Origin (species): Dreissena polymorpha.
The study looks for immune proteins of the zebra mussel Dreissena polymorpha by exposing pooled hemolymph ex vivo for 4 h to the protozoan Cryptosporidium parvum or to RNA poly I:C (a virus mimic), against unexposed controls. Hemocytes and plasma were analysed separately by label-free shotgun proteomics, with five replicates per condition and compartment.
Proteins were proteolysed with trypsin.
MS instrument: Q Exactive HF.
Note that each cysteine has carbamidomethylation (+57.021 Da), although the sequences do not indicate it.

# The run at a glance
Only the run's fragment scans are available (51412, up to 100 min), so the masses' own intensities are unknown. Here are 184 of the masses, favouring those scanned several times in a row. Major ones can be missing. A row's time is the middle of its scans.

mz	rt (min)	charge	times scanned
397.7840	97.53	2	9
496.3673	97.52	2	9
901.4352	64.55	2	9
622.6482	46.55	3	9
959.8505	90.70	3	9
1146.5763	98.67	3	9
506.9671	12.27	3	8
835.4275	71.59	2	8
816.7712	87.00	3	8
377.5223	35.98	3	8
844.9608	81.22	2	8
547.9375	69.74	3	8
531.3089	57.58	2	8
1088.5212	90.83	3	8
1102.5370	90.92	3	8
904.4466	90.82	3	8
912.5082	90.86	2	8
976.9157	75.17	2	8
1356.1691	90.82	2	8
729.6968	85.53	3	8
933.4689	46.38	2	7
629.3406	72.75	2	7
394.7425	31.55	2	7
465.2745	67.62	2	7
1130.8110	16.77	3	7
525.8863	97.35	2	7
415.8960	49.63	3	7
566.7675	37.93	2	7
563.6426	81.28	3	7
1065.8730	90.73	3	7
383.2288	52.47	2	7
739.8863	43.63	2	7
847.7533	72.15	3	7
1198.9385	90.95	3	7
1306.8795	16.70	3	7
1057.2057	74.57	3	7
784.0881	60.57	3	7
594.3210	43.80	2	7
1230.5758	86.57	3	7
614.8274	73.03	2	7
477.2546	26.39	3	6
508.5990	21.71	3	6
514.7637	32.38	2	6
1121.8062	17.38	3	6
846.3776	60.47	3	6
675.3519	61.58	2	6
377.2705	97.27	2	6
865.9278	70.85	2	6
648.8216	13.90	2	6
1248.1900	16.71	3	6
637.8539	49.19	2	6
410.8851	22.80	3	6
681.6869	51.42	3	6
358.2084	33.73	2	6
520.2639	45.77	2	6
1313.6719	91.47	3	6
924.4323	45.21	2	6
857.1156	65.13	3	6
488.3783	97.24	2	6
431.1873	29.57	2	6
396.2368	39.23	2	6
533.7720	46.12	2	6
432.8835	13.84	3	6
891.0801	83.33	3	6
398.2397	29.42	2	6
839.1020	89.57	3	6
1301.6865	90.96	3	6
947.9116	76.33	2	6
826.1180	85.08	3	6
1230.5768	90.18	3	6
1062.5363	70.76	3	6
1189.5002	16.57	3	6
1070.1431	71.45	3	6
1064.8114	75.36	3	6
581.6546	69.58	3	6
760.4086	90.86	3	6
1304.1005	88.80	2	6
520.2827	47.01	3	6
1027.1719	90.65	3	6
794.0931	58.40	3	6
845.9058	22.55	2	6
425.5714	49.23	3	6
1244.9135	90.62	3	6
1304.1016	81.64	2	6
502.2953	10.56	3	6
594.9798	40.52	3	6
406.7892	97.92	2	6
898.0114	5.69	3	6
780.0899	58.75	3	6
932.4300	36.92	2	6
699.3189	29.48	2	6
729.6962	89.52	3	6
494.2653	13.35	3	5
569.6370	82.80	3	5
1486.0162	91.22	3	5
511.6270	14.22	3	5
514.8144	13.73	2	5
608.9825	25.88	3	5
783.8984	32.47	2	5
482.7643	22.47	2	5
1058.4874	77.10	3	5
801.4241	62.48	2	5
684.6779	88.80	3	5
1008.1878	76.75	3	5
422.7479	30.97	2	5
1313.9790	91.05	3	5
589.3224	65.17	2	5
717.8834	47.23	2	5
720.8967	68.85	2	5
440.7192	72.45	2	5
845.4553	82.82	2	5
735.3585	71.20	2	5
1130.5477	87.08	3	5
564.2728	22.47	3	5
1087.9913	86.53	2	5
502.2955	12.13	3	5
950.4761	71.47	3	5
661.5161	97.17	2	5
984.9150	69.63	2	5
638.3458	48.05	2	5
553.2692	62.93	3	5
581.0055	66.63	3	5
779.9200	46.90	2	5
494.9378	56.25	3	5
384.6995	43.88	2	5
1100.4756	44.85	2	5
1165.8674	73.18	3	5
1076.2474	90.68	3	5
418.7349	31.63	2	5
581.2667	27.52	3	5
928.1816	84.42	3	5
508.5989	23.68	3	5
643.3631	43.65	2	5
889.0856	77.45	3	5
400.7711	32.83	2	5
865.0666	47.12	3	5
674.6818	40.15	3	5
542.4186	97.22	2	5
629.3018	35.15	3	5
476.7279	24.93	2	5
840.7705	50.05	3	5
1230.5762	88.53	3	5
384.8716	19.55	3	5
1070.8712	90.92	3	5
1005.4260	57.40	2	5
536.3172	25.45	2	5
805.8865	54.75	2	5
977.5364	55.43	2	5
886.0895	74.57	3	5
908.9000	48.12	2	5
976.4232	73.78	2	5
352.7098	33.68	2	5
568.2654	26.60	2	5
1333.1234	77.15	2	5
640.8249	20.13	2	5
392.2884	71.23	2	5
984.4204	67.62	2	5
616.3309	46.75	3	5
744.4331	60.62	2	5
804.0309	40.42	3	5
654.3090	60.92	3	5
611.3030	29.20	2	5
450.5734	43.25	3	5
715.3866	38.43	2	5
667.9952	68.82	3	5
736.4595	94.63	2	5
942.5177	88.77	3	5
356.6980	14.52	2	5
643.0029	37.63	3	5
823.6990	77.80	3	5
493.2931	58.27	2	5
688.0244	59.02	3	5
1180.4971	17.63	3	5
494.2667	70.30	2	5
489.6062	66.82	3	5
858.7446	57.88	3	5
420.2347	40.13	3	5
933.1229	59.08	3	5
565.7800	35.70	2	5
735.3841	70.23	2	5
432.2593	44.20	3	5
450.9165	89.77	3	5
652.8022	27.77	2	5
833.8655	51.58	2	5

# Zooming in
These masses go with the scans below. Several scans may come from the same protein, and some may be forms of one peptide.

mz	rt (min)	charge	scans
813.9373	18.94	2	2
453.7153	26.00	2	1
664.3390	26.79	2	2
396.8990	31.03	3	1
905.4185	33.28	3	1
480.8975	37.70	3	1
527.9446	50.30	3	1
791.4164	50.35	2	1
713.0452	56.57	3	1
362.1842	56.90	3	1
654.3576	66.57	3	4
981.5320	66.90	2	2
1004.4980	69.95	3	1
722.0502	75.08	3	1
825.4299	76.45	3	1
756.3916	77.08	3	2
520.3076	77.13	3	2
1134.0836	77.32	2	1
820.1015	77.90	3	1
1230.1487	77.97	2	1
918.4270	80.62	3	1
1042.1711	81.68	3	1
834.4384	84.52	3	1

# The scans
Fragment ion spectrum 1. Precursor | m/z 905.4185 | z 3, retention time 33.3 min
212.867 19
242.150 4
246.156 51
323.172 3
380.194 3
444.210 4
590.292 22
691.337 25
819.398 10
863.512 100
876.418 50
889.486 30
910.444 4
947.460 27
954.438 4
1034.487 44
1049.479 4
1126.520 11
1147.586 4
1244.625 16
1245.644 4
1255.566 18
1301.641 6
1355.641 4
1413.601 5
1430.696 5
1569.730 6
Top candidate: STKEEGPPQGGSEEGPLSAGQTGATDAR, probability 90%
Peak assignments: 246.156 y2, 323.172 internal PPQ, 380.194 internal GPPQ, 444.210 internal KEEG, 590.292 y6, 691.337 y7, 819.398 y8, 876.418 y9, 947.460 y10, 954.438 b9, 1034.487 y11, 1126.520 y24-NH3++, 1147.586 y12, 1244.625 y13, 1301.641 y14, 1413.601 b14, 1430.696 y15

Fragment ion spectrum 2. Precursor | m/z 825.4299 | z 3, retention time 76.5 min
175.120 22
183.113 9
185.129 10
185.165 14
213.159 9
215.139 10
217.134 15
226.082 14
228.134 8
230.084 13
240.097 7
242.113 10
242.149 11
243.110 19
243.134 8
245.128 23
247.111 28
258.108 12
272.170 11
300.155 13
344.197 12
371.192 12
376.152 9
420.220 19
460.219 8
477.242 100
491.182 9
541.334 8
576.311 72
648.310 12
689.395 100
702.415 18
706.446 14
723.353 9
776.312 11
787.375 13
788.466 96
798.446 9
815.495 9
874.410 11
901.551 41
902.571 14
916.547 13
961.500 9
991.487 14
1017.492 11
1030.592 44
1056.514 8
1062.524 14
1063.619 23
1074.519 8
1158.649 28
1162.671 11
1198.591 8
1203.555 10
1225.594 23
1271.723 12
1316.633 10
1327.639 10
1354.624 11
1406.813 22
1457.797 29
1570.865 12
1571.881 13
Top candidate: VM(+15.99)EDGDLKIGEIQEIVLVGGSTR, probability 99%
Peak assignments: 175.120 y1, 183.113 b2-CH4SO, 185.165 internal IV-CO, 213.159 internal IV, 215.139 internal EI-CO, 240.097 internal QE-H2O, 242.149 internal IQ, 243.134 internal EI, 247.111 b2, 258.108 internal QE, 300.155 internal IGE, 371.192 internal EIQ, 376.152 b3, 420.220 y4, 460.219 y5-NH3, 477.242 y5, 491.182 b4, 576.311 y6, 689.395 y7, 776.312 b7, 787.375 b14++, 788.466 y8, 901.551 y9, 1017.492 b9, 1030.592 y10, 1056.514 b10-H2O, 1074.519 b10, 1158.649 y11, 1203.555 b11, 1271.723 y12, 1316.633 b12, 1457.797 y14, 1570.865 y15

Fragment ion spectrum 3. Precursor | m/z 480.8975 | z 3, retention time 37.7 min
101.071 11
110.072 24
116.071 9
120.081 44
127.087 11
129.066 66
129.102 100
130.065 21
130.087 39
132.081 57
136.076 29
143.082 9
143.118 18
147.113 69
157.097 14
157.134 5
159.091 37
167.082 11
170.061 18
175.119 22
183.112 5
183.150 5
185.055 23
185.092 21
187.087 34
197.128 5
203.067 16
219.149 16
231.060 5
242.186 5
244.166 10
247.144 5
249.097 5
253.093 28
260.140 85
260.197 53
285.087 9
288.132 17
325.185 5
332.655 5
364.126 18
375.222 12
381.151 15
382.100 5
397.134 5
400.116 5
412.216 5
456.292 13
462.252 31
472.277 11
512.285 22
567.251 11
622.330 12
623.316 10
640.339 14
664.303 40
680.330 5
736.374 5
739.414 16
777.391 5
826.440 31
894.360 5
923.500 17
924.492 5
Top candidate: TWDDPSVQHDIK, probability 98%
Peak assignments: 101.071 Imm-Q, 110.072 Imm-H, 129.102 y1-H2O, 130.087 y1-NH3, 147.113 y1, 159.091 Imm-W, 242.186 y2-H2O, 260.140 a2, 260.197 y2, 288.132 b2, 375.222 y3, 381.151 internal QHD, 412.216 internal PSVQ, 462.252 y8++, 512.285 y4, 622.330 y5-H2O, 623.316 y5-NH3, 640.339 y5, 664.303 internal PSVQHD, 739.414 y6, 826.440 y7, 923.500 y8

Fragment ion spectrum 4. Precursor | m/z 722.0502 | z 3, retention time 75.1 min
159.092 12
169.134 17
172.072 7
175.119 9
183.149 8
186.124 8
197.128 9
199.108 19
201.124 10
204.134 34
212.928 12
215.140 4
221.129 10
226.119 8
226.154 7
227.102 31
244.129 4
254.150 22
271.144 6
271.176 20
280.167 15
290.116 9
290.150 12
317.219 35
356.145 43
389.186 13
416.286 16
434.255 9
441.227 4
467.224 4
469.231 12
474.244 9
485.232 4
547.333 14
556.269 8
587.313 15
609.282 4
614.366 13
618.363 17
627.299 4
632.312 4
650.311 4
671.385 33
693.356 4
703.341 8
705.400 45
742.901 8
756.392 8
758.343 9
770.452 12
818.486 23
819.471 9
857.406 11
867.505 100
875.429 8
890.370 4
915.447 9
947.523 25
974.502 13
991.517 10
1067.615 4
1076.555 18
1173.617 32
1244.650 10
Top candidate: VK(+43.01)GTDKTFAPEEISAMVLGK, probability 90%
Peak assignments: 186.124 y2-H2O, 204.134 y2, 254.150 b2-NH3, 271.176 b2, 290.116 internal SAM, 317.219 y3, 356.145 internal PEE, 389.186 internal SAMV, 416.286 y4, 469.231 internal PEEI, 547.333 y5, 587.313 y11++, 618.363 y6, 627.299 internal PEEISA, 705.400 y7, 756.392 b7-NH3, 818.486 y8, 915.447 b17-H2O++, 947.523 y9, 974.502 b9-NH3, 991.517 b9, 1076.555 y10, 1173.617 y11, 1244.650 y12

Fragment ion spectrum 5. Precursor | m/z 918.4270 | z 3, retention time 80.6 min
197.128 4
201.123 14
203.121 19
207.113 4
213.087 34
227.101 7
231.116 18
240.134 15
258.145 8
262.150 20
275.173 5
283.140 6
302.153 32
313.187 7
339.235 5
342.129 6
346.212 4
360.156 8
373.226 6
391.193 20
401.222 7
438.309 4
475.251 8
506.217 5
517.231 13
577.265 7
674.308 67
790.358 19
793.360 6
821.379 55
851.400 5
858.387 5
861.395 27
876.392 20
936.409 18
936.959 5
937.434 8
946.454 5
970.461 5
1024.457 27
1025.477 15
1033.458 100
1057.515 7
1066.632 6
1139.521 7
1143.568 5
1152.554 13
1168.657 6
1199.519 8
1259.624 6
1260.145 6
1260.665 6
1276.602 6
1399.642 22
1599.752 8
Top candidate: LSPEDIDRMIN(+0.98)DAEKYAAEDEAQK selected as M+1, probability 75%; alternatively LSPEDIDRMINDAEKYAAEDEAQK selected as M+2, probability 10%
Peak assignments under the best match: 201.123 b2, 258.145 y2-NH3, 275.173 y2, 342.129 internal PED, 346.212 y3, 475.251 y4, 790.358 y7, 861.395 y8, 937.434 b16-H2O++, 946.454 b16++, 1024.457 y9, 1057.515 b9, 1139.521 b20++, 1152.554 y10, 1276.602 y22++

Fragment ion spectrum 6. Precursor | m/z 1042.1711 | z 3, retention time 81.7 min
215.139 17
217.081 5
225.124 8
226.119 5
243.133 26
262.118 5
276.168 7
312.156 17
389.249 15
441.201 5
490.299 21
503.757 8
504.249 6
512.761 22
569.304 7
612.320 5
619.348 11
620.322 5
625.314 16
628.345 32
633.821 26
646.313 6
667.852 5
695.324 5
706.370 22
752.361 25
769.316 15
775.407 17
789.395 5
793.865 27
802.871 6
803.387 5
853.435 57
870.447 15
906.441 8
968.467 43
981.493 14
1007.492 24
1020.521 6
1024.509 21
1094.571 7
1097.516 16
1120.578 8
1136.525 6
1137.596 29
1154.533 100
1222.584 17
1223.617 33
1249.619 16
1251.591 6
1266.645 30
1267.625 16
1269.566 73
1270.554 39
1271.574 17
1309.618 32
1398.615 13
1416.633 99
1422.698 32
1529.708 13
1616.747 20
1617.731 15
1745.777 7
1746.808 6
Top candidate: ALSSQHQTK(+43.01)IEIESLFDGEDFSETLTR, probability 90%
Peak assignments: 215.139 internal TL, 217.081 internal ES, 225.124 internal IE-H2O, 243.133 internal IE, 276.168 y2, 389.249 y3, 490.299 y4, 503.757 b9-H2O++, 504.249 b9-NH3++, 512.761 b9++, 569.304 b10++, 619.348 y5, 625.314 b11-NH3++, 633.821 b11++, 706.370 y6, 752.361 b7, 789.395 b14-H2O++, 853.435 y7, 968.467 y8, 1007.492 b9-NH3, 1024.509 b9, 1097.516 y9, 1120.578 b10-NH3, 1136.525 b20++, 1137.596 b10, 1154.533 y10, 1249.619 b11-NH3, 1266.645 b11, 1269.566 y11, 1309.618 b23-NH3++, 1398.615 y12-H2O, 1416.633 y12, 1529.708 y13, 1616.747 y14, 1745.777 y15

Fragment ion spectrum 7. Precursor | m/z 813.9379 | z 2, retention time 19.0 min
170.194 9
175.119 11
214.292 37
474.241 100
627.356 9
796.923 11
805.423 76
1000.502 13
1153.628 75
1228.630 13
Top candidate: NKRVEIIANDQGNR, probability 90%
Peak assignments: 175.119 y1, 474.241 y4, 627.356 b5, 805.423 prec-NH3++, 1153.628 b10, 1228.630 y11

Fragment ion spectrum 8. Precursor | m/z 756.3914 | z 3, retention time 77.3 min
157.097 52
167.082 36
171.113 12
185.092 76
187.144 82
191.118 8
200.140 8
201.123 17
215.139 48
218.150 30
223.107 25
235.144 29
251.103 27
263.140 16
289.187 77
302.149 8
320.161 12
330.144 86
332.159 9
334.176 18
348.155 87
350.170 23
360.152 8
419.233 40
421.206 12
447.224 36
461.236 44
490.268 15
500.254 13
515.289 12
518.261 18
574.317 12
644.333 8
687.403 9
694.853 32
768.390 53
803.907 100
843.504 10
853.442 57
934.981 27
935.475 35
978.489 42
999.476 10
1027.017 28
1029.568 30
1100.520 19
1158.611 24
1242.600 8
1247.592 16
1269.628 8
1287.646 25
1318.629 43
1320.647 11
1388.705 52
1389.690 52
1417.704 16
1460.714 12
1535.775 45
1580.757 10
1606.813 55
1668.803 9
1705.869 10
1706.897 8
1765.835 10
Top candidate: ITPSYVAFTEEGERLIGDAAK, probability 99%
Peak assignments: 157.097 internal PS-CO, 167.082 internal PS-H2O, 171.113 internal VA, 185.092 internal PS, 187.144 a2, 200.140 y2-H2O, 201.123 y2-NH3, 215.139 b2, 218.150 y2, 223.107 internal SY-CO, 235.144 internal YV-CO, 251.103 internal SY, 263.140 internal YV, 289.187 y3, 302.149 internal AFT-H2O, 320.161 internal AFT, 330.144 internal PSY-H2O, 332.159 internal SYV-H2O, 334.176 internal YVA, 348.155 internal PSY, 350.170 internal SYV, 421.206 internal SYVA, 447.224 internal PSYV, 461.236 y5, 515.289 y10++, 518.261 internal PSYVA, 574.317 y6, 644.333 y12++, 687.403 y7, 694.853 y13++, 768.390 y14++, 803.907 y15++, 843.504 y8, 853.442 y16++, 934.981 y17++, 935.475 y17++ isotope, 978.489 y18++, 1027.017 y19++, 1029.568 y10, 1158.611 y11, 1287.646 y12, 1388.705 y13, 1535.775 y14, 1580.757 b14, 1606.813 y15, 1705.869 y16

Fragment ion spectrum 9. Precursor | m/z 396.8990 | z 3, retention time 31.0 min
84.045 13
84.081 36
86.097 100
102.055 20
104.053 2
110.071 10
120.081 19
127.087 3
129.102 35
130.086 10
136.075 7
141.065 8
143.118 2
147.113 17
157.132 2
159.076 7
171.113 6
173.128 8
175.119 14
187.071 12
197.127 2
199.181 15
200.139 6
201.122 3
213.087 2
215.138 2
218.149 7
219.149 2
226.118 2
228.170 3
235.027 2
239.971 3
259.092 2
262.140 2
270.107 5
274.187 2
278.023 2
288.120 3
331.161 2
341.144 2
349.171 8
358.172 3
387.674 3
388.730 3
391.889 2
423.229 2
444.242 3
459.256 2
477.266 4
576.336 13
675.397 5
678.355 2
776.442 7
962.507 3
Top candidate: LLGETVVKSDK, probability 99%
Peak assignments: 84.045 Imm-E-H2O, 84.081 Imm-K-NH3, 86.097 Imm-L/I, 102.055 Imm-E, 129.102 y1-H2O, 130.086 y1-NH3, 143.118 internal LG-CO, 147.113 y1, 159.076 internal GE-CO, 171.113 internal LG, 173.128 internal TV-CO, 187.071 internal GE, 199.181 a2, 201.122 internal TV, 228.170 internal VK, 262.140 y2, 270.107 internal GET-H2O, 288.120 internal GET, 331.161 y3-H2O, 349.171 y3, 388.730 y7++, 444.242 y8-H2O++, 459.256 y4-H2O, 477.266 y4, 576.336 y5, 675.397 y6, 776.442 y7, 962.507 y9

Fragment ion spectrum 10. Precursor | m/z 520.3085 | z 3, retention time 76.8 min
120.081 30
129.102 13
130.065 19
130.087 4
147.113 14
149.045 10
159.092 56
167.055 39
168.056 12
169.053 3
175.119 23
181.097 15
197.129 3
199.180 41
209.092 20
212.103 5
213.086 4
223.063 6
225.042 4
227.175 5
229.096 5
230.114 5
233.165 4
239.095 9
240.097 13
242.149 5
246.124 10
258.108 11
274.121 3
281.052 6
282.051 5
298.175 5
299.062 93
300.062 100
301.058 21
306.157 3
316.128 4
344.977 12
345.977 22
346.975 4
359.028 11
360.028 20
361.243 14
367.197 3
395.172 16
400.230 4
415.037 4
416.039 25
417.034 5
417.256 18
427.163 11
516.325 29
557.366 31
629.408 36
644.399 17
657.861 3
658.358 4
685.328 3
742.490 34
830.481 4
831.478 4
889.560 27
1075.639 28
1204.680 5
Top candidate: LLQEWFLLVNKR, probability 99%
Peak assignments: 120.081 Imm-F, 159.092 Imm-W, 175.119 y1, 199.180 a2, 227.175 b2, 400.230 y3-NH3, 417.256 y3, 516.325 y4, 629.408 y5, 658.358 y10-NH3++, 742.490 y6, 889.560 y7, 1075.639 y8, 1204.680 y9

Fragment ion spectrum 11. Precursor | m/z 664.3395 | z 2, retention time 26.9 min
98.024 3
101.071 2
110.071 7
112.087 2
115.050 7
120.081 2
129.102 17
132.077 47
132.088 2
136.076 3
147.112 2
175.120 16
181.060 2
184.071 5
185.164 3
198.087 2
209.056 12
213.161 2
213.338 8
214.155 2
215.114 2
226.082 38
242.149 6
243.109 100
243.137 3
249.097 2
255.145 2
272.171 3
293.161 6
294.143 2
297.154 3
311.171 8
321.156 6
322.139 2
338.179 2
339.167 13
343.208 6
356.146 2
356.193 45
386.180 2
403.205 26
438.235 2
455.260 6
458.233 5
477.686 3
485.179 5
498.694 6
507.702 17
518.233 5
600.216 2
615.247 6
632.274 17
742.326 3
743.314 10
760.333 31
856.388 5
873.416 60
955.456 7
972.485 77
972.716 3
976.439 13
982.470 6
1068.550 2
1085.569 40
Top candidate: NQIVIQNDNNR, probability 99%
Peak assignments: 101.071 Imm-Q, 112.087 Imm-R-NH3, 175.120 y1, 185.164 internal IV-CO, 213.161 internal IV, 214.155 internal QI-CO, 215.114 a2, 226.082 b2-NH3, 242.149 internal QI, 243.109 b2, 338.179 b3-H2O, 339.167 b3-NH3, 356.193 b3, 386.180 y3-NH3, 403.205 y3, 438.235 b4-NH3, 455.260 b4, 518.233 y4, 615.247 y5-NH3, 632.274 y5, 742.326 y6-H2O, 760.333 y6, 856.388 y7-NH3, 873.416 y7, 955.456 y8-NH3, 972.485 y8, 1068.550 y9-NH3, 1085.569 y9

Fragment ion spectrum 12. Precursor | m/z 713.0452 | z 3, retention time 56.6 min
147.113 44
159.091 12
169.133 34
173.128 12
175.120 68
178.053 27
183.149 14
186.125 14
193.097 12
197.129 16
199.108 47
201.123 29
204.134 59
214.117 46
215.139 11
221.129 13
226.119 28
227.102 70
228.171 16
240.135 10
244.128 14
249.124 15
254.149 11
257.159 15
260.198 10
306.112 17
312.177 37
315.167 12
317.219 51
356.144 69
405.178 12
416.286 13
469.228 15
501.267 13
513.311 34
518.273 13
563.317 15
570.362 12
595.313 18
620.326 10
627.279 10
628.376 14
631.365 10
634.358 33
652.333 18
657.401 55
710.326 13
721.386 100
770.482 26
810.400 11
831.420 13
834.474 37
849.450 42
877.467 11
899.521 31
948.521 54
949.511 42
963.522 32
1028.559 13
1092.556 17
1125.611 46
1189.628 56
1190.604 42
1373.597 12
Relative to scan 4, this peptide measures about 27.01 Da lighter. The peaks in common include scan 4's y2, y3 and y4.
Top candidate: VKGTDKTFAPEEISAM(+15.99)VLGK, probability 99%
Peak assignments: 147.113 y1, 186.125 y2-H2O, 204.134 y2, 228.171 b2, 306.112 internal SAM(+15.99), 317.219 y3, 356.144 internal PEE, 405.178 internal SAM(+15.99)V, 416.286 y4, 469.228 internal PEEI, 501.267 b5, 563.317 y5, 570.362 y6-CH4SO, 595.313 y11++, 634.358 y6, 652.333 b12++, 721.386 y7, 770.482 y8-CH4SO, 834.474 y8, 877.467 b8, 899.521 y9-CH4SO, 948.521 b9, 963.522 y9, 1028.559 b10-NH3, 1092.556 y10, 1125.611 y11-CH4SO, 1189.628 y11

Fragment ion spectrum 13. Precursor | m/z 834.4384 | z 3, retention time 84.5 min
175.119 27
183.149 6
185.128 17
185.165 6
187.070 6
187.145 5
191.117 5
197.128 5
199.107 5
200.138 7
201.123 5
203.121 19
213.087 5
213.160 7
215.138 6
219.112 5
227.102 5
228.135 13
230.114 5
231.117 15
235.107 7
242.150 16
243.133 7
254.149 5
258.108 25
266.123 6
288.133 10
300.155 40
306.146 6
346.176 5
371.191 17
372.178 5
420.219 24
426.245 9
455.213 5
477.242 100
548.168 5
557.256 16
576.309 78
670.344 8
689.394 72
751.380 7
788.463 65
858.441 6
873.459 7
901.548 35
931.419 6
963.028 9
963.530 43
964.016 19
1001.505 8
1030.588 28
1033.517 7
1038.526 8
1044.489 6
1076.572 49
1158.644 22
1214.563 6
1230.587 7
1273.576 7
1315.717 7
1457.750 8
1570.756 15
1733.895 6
Against scan 2, the neutral mass is about 27.03 Da heavier. The peaks in common include that scan's y4, y5, y6, y7, y8, y9, y10 and y11.
Top candidate: VMEDGDLK(+43.01)IGEIQEIVLVGGSTR, probability 90%
Peak assignments: 175.119 y1, 185.165 internal IV-CO, 187.070 internal GE, 203.121 a2, 213.160 internal IV, 215.138 internal EI-CO, 230.114 internal QE-CO, 231.117 b2, 242.150 internal IQ, 243.133 internal EI, 258.108 internal QE, 300.155 internal IGE, 346.176 y3-NH3, 371.191 internal EIQ, 420.219 y4, 477.242 y5, 576.309 y6, 689.394 y7, 788.463 y8, 901.548 y9, 931.419 b8, 1030.588 y10, 1158.644 y11

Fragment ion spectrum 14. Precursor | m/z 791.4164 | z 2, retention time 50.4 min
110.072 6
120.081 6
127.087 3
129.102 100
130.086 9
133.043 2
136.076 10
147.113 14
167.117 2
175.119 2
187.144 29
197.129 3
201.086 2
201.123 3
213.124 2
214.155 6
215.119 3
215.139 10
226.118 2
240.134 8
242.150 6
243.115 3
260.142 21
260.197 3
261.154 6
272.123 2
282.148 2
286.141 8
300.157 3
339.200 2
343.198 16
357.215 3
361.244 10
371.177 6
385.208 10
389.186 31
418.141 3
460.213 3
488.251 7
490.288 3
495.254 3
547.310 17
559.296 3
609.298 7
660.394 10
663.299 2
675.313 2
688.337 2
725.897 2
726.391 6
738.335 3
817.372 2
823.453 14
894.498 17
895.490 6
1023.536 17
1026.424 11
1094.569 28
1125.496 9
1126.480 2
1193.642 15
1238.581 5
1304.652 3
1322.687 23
Top candidate: MKEVAEAYLGETIK, probability 99%
Peak assignments: 129.102 y1-H2O, 130.086 y1-NH3, 136.076 Imm-Y, 147.113 y1, 187.144 internal TI-CO, 197.129 internal TI-H2O, 201.086 internal AE, 215.139 internal TI, 243.115 b2-NH3, 260.142 b2, 260.197 y2, 272.123 internal AEA, 282.148 internal EVA-H2O, 300.157 internal EVA, 339.200 internal KEV-H2O, 357.215 internal KEV, 361.244 y3, 371.177 b3-H2O, 389.186 b3, 488.251 b4, 490.288 y4, 547.310 y5, 559.296 b5, 660.394 y6, 688.337 b6, 725.897 y13++, 823.453 y7, 894.498 y8, 1023.536 y9, 1094.569 y10, 1193.642 y11, 1304.652 y12-H2O, 1322.687 y12

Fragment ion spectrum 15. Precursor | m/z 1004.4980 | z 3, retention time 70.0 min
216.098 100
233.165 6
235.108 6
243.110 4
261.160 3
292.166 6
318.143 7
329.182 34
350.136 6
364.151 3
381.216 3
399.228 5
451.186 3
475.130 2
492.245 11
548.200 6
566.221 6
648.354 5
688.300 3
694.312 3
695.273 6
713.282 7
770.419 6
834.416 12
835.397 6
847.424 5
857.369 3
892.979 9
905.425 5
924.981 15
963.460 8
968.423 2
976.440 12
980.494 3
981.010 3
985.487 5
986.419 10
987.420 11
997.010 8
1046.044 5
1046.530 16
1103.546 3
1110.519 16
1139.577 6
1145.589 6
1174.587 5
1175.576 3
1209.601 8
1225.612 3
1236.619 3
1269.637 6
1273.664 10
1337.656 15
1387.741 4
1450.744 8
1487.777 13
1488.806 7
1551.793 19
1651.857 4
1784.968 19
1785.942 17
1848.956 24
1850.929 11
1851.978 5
Top candidate: SQIFSTAADNQPTVTIQVFEGERPM(+15.99)TK, probability 99%
Peak assignments: 216.098 b2, 233.165 internal IF-CO, 235.108 internal FS, 243.110 internal NQ, 261.160 internal IF, 329.182 b3, 399.228 internal PTVT, 492.245 y4, 648.354 y5, 770.419 y7-CH4SO, 834.416 y7, 892.979 y16-CH4SO++, 924.981 y16++, 963.460 y8, 980.494 y17-NH3++, 1046.044 y18++, 1046.530 y9-CH4SO, 1103.546 y19++, 1110.519 y9, 1174.587 y21++, 1209.601 y10, 1273.664 y11-CH4SO, 1337.656 y11, 1450.744 y12, 1551.793 y13, 1784.968 y16-CH4SO, 1848.956 y16

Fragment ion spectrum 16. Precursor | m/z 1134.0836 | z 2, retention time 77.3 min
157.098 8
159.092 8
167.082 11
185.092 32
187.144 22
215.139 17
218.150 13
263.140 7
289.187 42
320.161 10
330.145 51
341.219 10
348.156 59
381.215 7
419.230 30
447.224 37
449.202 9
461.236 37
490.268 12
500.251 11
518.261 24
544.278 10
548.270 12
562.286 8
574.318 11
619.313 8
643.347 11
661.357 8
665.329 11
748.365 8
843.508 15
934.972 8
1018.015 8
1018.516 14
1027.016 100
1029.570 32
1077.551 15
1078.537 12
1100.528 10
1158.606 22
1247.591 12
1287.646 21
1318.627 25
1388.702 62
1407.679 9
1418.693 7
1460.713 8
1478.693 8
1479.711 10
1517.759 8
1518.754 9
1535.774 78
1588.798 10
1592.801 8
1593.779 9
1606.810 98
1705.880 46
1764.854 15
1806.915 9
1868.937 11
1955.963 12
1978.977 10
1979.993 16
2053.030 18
Same neutral mass as scan 8, at another charge and at about the same time. Recurring here: scan 8's y11, y12, y13, y14, y15, y16, y17++ and y19++.
Top candidate: ITPSYVAFTEEGERLIGDAAK, probability 99%
Peak assignments: 157.098 internal PS-CO, 167.082 internal PS-H2O, 185.092 internal PS, 187.144 a2, 215.139 b2, 218.150 y2, 263.140 internal YV, 289.187 y3, 320.161 internal AFT, 330.145 internal PSY-H2O, 348.156 internal PSY, 381.215 b4-H2O, 419.230 internal VAFT, 447.224 internal PSYV, 449.202 internal TPSY, 461.236 y5, 518.261 internal PSYVA, 544.278 b5-H2O, 562.286 b5, 574.318 y6, 643.347 b6-H2O, 661.357 b6, 665.329 internal PSYVAF, 843.508 y8, 934.972 y17++, 1018.015 y19-H2O++, 1018.516 y19-H2O++ isotope, 1027.016 y19++, 1029.570 y10, 1077.551 y20++, 1158.606 y11, 1287.646 y12, 1388.702 y13, 1517.759 y14-H2O, 1518.754 y14-NH3, 1535.774 y14, 1588.798 y15-H2O, 1606.810 y15, 1705.880 y16, 1806.915 b16, 1868.937 y17, 1955.963 y18, 1978.977 b18, 1979.993 b18 isotope, 2053.030 y19

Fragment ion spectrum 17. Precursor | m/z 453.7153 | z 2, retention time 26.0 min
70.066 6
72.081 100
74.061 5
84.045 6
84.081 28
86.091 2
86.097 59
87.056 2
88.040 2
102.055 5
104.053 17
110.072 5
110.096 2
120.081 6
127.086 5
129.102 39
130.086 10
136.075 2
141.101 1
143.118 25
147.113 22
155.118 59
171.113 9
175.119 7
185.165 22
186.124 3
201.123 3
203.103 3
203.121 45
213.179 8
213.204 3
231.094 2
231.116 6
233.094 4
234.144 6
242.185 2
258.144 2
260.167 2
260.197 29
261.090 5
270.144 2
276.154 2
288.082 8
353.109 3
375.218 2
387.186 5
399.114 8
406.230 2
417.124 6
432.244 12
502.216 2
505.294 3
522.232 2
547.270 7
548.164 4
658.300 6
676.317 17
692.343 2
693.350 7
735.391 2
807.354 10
Top candidate: VMEDGDLK, probability 99%
Peak assignments: 72.081 Imm-V, 84.045 Imm-E-H2O, 84.081 Imm-K-NH3, 86.097 Imm-L/I, 88.040 Imm-D, 102.055 Imm-E, 104.053 Imm-M, 129.102 y1-H2O, 130.086 y1-NH3, 147.113 y1, 203.121 a2, 231.116 b2, 233.094 internal ME-CO, 242.185 y2-H2O, 260.197 y2, 261.090 internal ME, 288.082 internal DGD, 417.124 internal EDGD, 432.244 y4, 547.270 y5, 658.300 y6-H2O, 676.317 y6, 807.354 y7

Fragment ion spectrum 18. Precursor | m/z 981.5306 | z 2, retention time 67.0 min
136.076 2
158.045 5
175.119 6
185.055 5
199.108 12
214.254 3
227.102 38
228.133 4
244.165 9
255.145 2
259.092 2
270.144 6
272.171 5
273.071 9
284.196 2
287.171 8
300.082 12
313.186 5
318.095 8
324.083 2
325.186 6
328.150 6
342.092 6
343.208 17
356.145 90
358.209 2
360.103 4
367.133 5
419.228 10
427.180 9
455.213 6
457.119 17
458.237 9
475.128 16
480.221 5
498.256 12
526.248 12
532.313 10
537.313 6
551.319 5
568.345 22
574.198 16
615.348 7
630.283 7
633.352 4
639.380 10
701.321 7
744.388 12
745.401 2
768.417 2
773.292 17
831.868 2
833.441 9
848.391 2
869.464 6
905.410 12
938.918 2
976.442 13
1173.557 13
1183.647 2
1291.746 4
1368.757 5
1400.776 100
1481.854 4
Top candidate: DNHLLGKFDLTGIPPAPR selected as M+1, probability 65%; alternatively something unlisted, probability 35%
Peak assignments: 175.119 y1, 255.145 y2-NH3, 272.171 y2, 343.208 y3, 367.133 b3, 480.221 b4, 537.313 y5, 1183.647 y11, 1368.757 y13, 1481.854 y14

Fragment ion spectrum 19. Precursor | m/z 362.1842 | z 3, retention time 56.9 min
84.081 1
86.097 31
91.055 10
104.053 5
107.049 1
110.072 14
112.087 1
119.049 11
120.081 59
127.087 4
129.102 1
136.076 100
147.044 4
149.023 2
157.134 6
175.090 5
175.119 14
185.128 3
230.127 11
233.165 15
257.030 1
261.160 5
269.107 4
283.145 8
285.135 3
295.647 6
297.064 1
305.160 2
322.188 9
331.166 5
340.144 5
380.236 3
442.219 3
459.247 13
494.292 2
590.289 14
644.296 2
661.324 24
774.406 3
Top candidate: YFLAMHFR, probability 99%
Peak assignments: 86.097 Imm-L/I, 104.053 Imm-M, 110.072 Imm-H, 112.087 Imm-R-NH3, 120.081 Imm-F, 136.076 Imm-Y, 157.134 internal LA-CO, 175.119 y1, 185.128 internal LA, 230.127 y3++, 233.165 internal FL-CO, 261.160 internal FL, 269.107 internal MH, 283.145 a2, 285.135 internal HF, 295.647 y4++, 305.160 y2-NH3, 322.188 y2, 331.166 y5++, 340.144 internal AMH, 442.219 y3-NH3, 459.247 y3, 590.289 y4, 644.296 y5-NH3, 661.324 y5, 774.406 y6

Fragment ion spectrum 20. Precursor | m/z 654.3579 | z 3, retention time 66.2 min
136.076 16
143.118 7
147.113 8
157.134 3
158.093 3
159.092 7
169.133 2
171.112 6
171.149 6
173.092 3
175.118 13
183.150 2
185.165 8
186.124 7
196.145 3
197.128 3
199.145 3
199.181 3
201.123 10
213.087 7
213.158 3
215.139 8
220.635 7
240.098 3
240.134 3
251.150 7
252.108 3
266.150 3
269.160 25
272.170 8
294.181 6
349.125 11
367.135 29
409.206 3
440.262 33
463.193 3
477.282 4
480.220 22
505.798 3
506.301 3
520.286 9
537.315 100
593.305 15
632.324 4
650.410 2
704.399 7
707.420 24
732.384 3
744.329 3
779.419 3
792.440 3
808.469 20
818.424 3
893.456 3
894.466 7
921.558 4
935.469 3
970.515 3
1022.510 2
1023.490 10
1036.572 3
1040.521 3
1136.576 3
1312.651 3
Top candidate: DNHLLGKFDLTGIPPAPR, probability 99%
Peak assignments: 143.118 internal LG-CO, 158.093 y1-NH3, 171.112 internal LG, 175.118 y1, 186.124 internal GK, 197.128 internal LT-H2O, 215.139 internal LT, 220.635 y4++, 251.150 internal HL, 252.108 internal NH, 266.150 internal PPA, 269.160 y5++, 272.170 y2, 349.125 b3-H2O, 367.135 b3, 440.262 y4, 463.193 b4-NH3, 480.220 b4, 520.286 y5-NH3, 537.315 y5, 593.305 b5, 632.324 b6-H2O, 650.410 y6, 707.420 y7, 808.469 y8, 921.558 y9, 1022.510 b9-H2O, 1023.490 b9-NH3, 1036.572 y10, 1040.521 b9, 1136.576 b10-NH3

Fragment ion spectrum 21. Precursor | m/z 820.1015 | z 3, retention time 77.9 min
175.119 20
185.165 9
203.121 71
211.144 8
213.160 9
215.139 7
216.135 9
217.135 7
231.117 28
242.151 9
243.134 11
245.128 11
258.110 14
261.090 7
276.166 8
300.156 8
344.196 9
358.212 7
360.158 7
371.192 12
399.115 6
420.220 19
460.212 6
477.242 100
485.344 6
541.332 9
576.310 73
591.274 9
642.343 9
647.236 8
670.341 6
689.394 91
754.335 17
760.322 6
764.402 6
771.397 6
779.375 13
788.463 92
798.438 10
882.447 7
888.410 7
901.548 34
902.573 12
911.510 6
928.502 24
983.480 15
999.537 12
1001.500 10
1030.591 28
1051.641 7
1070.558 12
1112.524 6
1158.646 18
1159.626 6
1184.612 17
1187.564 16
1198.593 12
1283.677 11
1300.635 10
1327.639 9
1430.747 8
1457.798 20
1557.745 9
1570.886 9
Relative to scan 2, the neutral mass is about 15.99 Da lighter. Shared peaks include scan 2's y6, y7, y8, y9, y10, y11, y14 and y15. Moved by the same mass: that scan's b3 to 360.158, b7 to 760.322, b9 to 1001.500, b11 to 1187.564, b12 to 1300.635.
Top candidate: VMEDGDLKIGEIQEIVLVGGSTR, probability 99%
Peak assignments: 175.119 y1, 185.165 internal IV-CO, 203.121 a2, 213.160 internal IV, 215.139 internal EI-CO, 231.117 b2, 242.151 internal IQ, 243.134 internal EI, 258.110 internal QE, 261.090 internal ME, 276.166 y2, 300.156 internal IGE, 360.158 b3, 371.192 internal EIQ, 420.220 y4, 460.212 y5-NH3, 477.242 y5, 576.310 y6, 647.236 b6, 689.394 y7, 760.322 b7, 779.375 b14++, 788.463 y8, 888.410 b8, 901.548 y9, 983.480 b9-H2O, 1001.500 b9, 1030.591 y10, 1158.646 y11, 1187.564 b11, 1300.635 b12, 1457.798 y14, 1557.745 b14, 1570.886 y15

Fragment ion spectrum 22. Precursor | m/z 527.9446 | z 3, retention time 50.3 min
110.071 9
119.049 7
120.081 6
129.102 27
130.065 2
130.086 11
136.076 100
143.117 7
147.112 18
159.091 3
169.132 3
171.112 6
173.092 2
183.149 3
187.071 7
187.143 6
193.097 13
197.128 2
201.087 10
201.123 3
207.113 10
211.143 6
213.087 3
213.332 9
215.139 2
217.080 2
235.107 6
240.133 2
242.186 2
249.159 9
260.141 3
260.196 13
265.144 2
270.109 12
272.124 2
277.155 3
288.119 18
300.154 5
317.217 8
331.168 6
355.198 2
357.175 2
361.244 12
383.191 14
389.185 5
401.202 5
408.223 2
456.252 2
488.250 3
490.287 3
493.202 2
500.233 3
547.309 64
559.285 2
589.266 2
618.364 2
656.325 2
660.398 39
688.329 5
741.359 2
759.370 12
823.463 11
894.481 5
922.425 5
Same neutral mass as scan 14, at another charge and at about the same time. Shared peaks include that scan's y1, y2, y3, y4, y5, y6, y7 and y8.
Top candidate: MKEVAEAYLGETIK, probability 99%
Peak assignments: 129.102 y1-H2O, 130.086 y1-NH3, 136.076 Imm-Y, 143.117 internal VA-CO, 147.112 y1, 171.112 internal VA, 173.092 internal AE-CO, 187.071 internal GE, 187.143 internal TI-CO, 197.128 internal TI-H2O, 201.087 internal AE, 207.113 internal AY-CO, 215.139 internal TI, 235.107 internal AY, 242.186 y2-H2O, 249.159 internal YL-CO, 260.141 b2, 260.196 y2, 270.109 internal GET-H2O, 272.124 internal AEA, 277.155 internal YL, 288.119 internal GET, 300.154 internal EVA, 361.244 y3, 389.185 b3, 401.202 internal LGET, 488.250 b4, 490.287 y4, 547.309 y5, 559.285 b5, 660.398 y6, 688.329 b6, 741.359 b7-H2O, 759.370 b7, 823.463 y7, 894.481 y8, 922.425 b8

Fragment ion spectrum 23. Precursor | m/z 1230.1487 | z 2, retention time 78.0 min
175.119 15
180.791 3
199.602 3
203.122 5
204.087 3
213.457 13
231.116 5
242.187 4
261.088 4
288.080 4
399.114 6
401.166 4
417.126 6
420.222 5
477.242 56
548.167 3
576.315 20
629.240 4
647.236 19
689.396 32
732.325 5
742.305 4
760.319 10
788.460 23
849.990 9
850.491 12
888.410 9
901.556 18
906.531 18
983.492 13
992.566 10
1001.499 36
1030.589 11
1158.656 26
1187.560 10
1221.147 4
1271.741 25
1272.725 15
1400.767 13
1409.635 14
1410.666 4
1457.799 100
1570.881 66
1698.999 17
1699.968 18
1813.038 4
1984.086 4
Top candidate: VMEDGDLKIGEIQEIVLVGGSTR selected as M+1, probability 99%
Peak assignments: 175.119 y1, 203.122 a2, 231.116 b2, 242.187 internal LK, 261.088 internal ME, 401.166 internal DGDL, 417.126 internal EDGD, 420.222 y4, 477.242 y5, 576.315 y6, 647.236 b6, 689.396 y7, 732.325 a7, 742.305 b7-H2O, 760.319 b7, 788.460 y8, 849.990 y16++, 850.491 y16++ isotope, 888.410 b8, 901.556 y9, 906.531 y17++, 983.492 b9-H2O, 992.566 y19++, 1001.499 b9, 1030.589 y10, 1158.656 y11, 1187.560 b11, 1221.147 prec-NH3++, 1271.741 y12, 1400.767 y13, 1457.799 y14, 1570.881 y15, 1698.999 y16, 1984.086 y19

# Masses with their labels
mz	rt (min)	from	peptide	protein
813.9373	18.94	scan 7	NKRVEIIANDQGNR	Uncharacterized protein (A0A9D4FP92)
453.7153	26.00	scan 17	VMEDGDLK	Uncharacterized protein (A0A9D4FP92)
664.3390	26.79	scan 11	NQIVIQNDNNR	Uncharacterized protein (A0A9D4FP92)
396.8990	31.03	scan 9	LLGETVVKSDK	Glycerol-3-phosphate dehydrogenase [NAD(+)] (A0A9D3YR99)
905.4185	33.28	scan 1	STKEEGPPQGGSEEGPLSAGQTGATDAR	BMERB domain-containing protein (A0A9D4LCG9)
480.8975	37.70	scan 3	TWDDPSVQHDIK	Uncharacterized protein (A0A9D4FP92)
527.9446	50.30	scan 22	MKEVAEAYLGETIK	Uncharacterized protein (A0A9D4FP92)
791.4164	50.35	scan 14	MKEVAEAYLGETIK	Uncharacterized protein (A0A9D4FP92)
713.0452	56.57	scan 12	VKGTDKTFAPEEISAM(+15.99)VLGK	Uncharacterized protein (A0A9D4FP92)
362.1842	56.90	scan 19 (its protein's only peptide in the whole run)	YFLAMHFR	Lysosome-associated membrane glycoprotein 5 (A0A9D4FZF3) (rests on one peptide)
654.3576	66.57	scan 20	DNHLLGKFDLTGIPPAPR	Uncharacterized protein (A0A9D4FP92)
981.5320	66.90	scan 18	DNHLLGKFDLTGIPPAPR selected as M+1 (uncertain)	Uncharacterized protein (A0A9D4FP92), if the peptide is right
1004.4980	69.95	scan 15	SQIFSTAADNQPTVTIQVFEGERPM(+15.99)TK	Uncharacterized protein (A0A9D4FP92)
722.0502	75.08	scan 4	VK(+43.01)GTDKTFAPEEISAMVLGK	Uncharacterized protein (A0A9D4FP92)
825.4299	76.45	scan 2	VM(+15.99)EDGDLKIGEIQEIVLVGGSTR	Uncharacterized protein (A0A9D4FP92)
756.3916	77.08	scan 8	ITPSYVAFTEEGERLIGDAAK	Uncharacterized protein (A0A9D4FP92)
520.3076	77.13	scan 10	LLQEWFLLVNKR	BMERB domain-containing protein (A0A9D4LCG9)
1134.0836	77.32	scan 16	ITPSYVAFTEEGERLIGDAAK	Uncharacterized protein (A0A9D4FP92)
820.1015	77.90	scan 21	VMEDGDLKIGEIQEIVLVGGSTR	Uncharacterized protein (A0A9D4FP92)
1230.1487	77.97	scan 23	VMEDGDLKIGEIQEIVLVGGSTR selected as M+1	Uncharacterized protein (A0A9D4FP92)
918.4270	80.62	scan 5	LSPEDIDRMIN(+0.98)DAEKYAAEDEAQK selected as M+1 (uncertain)	Uncharacterized protein (A0A9D4FP92)
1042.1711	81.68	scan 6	ALSSQHQTK(+43.01)IEIESLFDGEDFSETLTR	Uncharacterized protein (A0A9D4FP92)
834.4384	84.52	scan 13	VMEDGDLK(+43.01)IGEIQEIVLVGGSTR	Uncharacterized protein (A0A9D4FP92)

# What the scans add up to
- Scans 1 and 10: 2 peptides of BMERB domain-containing protein (DPMN_097013, A0A9D4LCG9). These scans cover residues 28-55 and 309-320 of its 422 residues.
- Scans 2, 3, 4, 5, 6, 7, 8, 11, 12, 13, 14, 15, 16, 17, 20, 21, 22 and 23: 12 peptides of Uncharacterized protein (DPMN_156142, A0A9D4FP92). These scans cover residues 108-142, 163-174, 193-226, 358-384, 405-427, 508-552 and 582-616 of its 716 residues. Scan 18 may belong here too.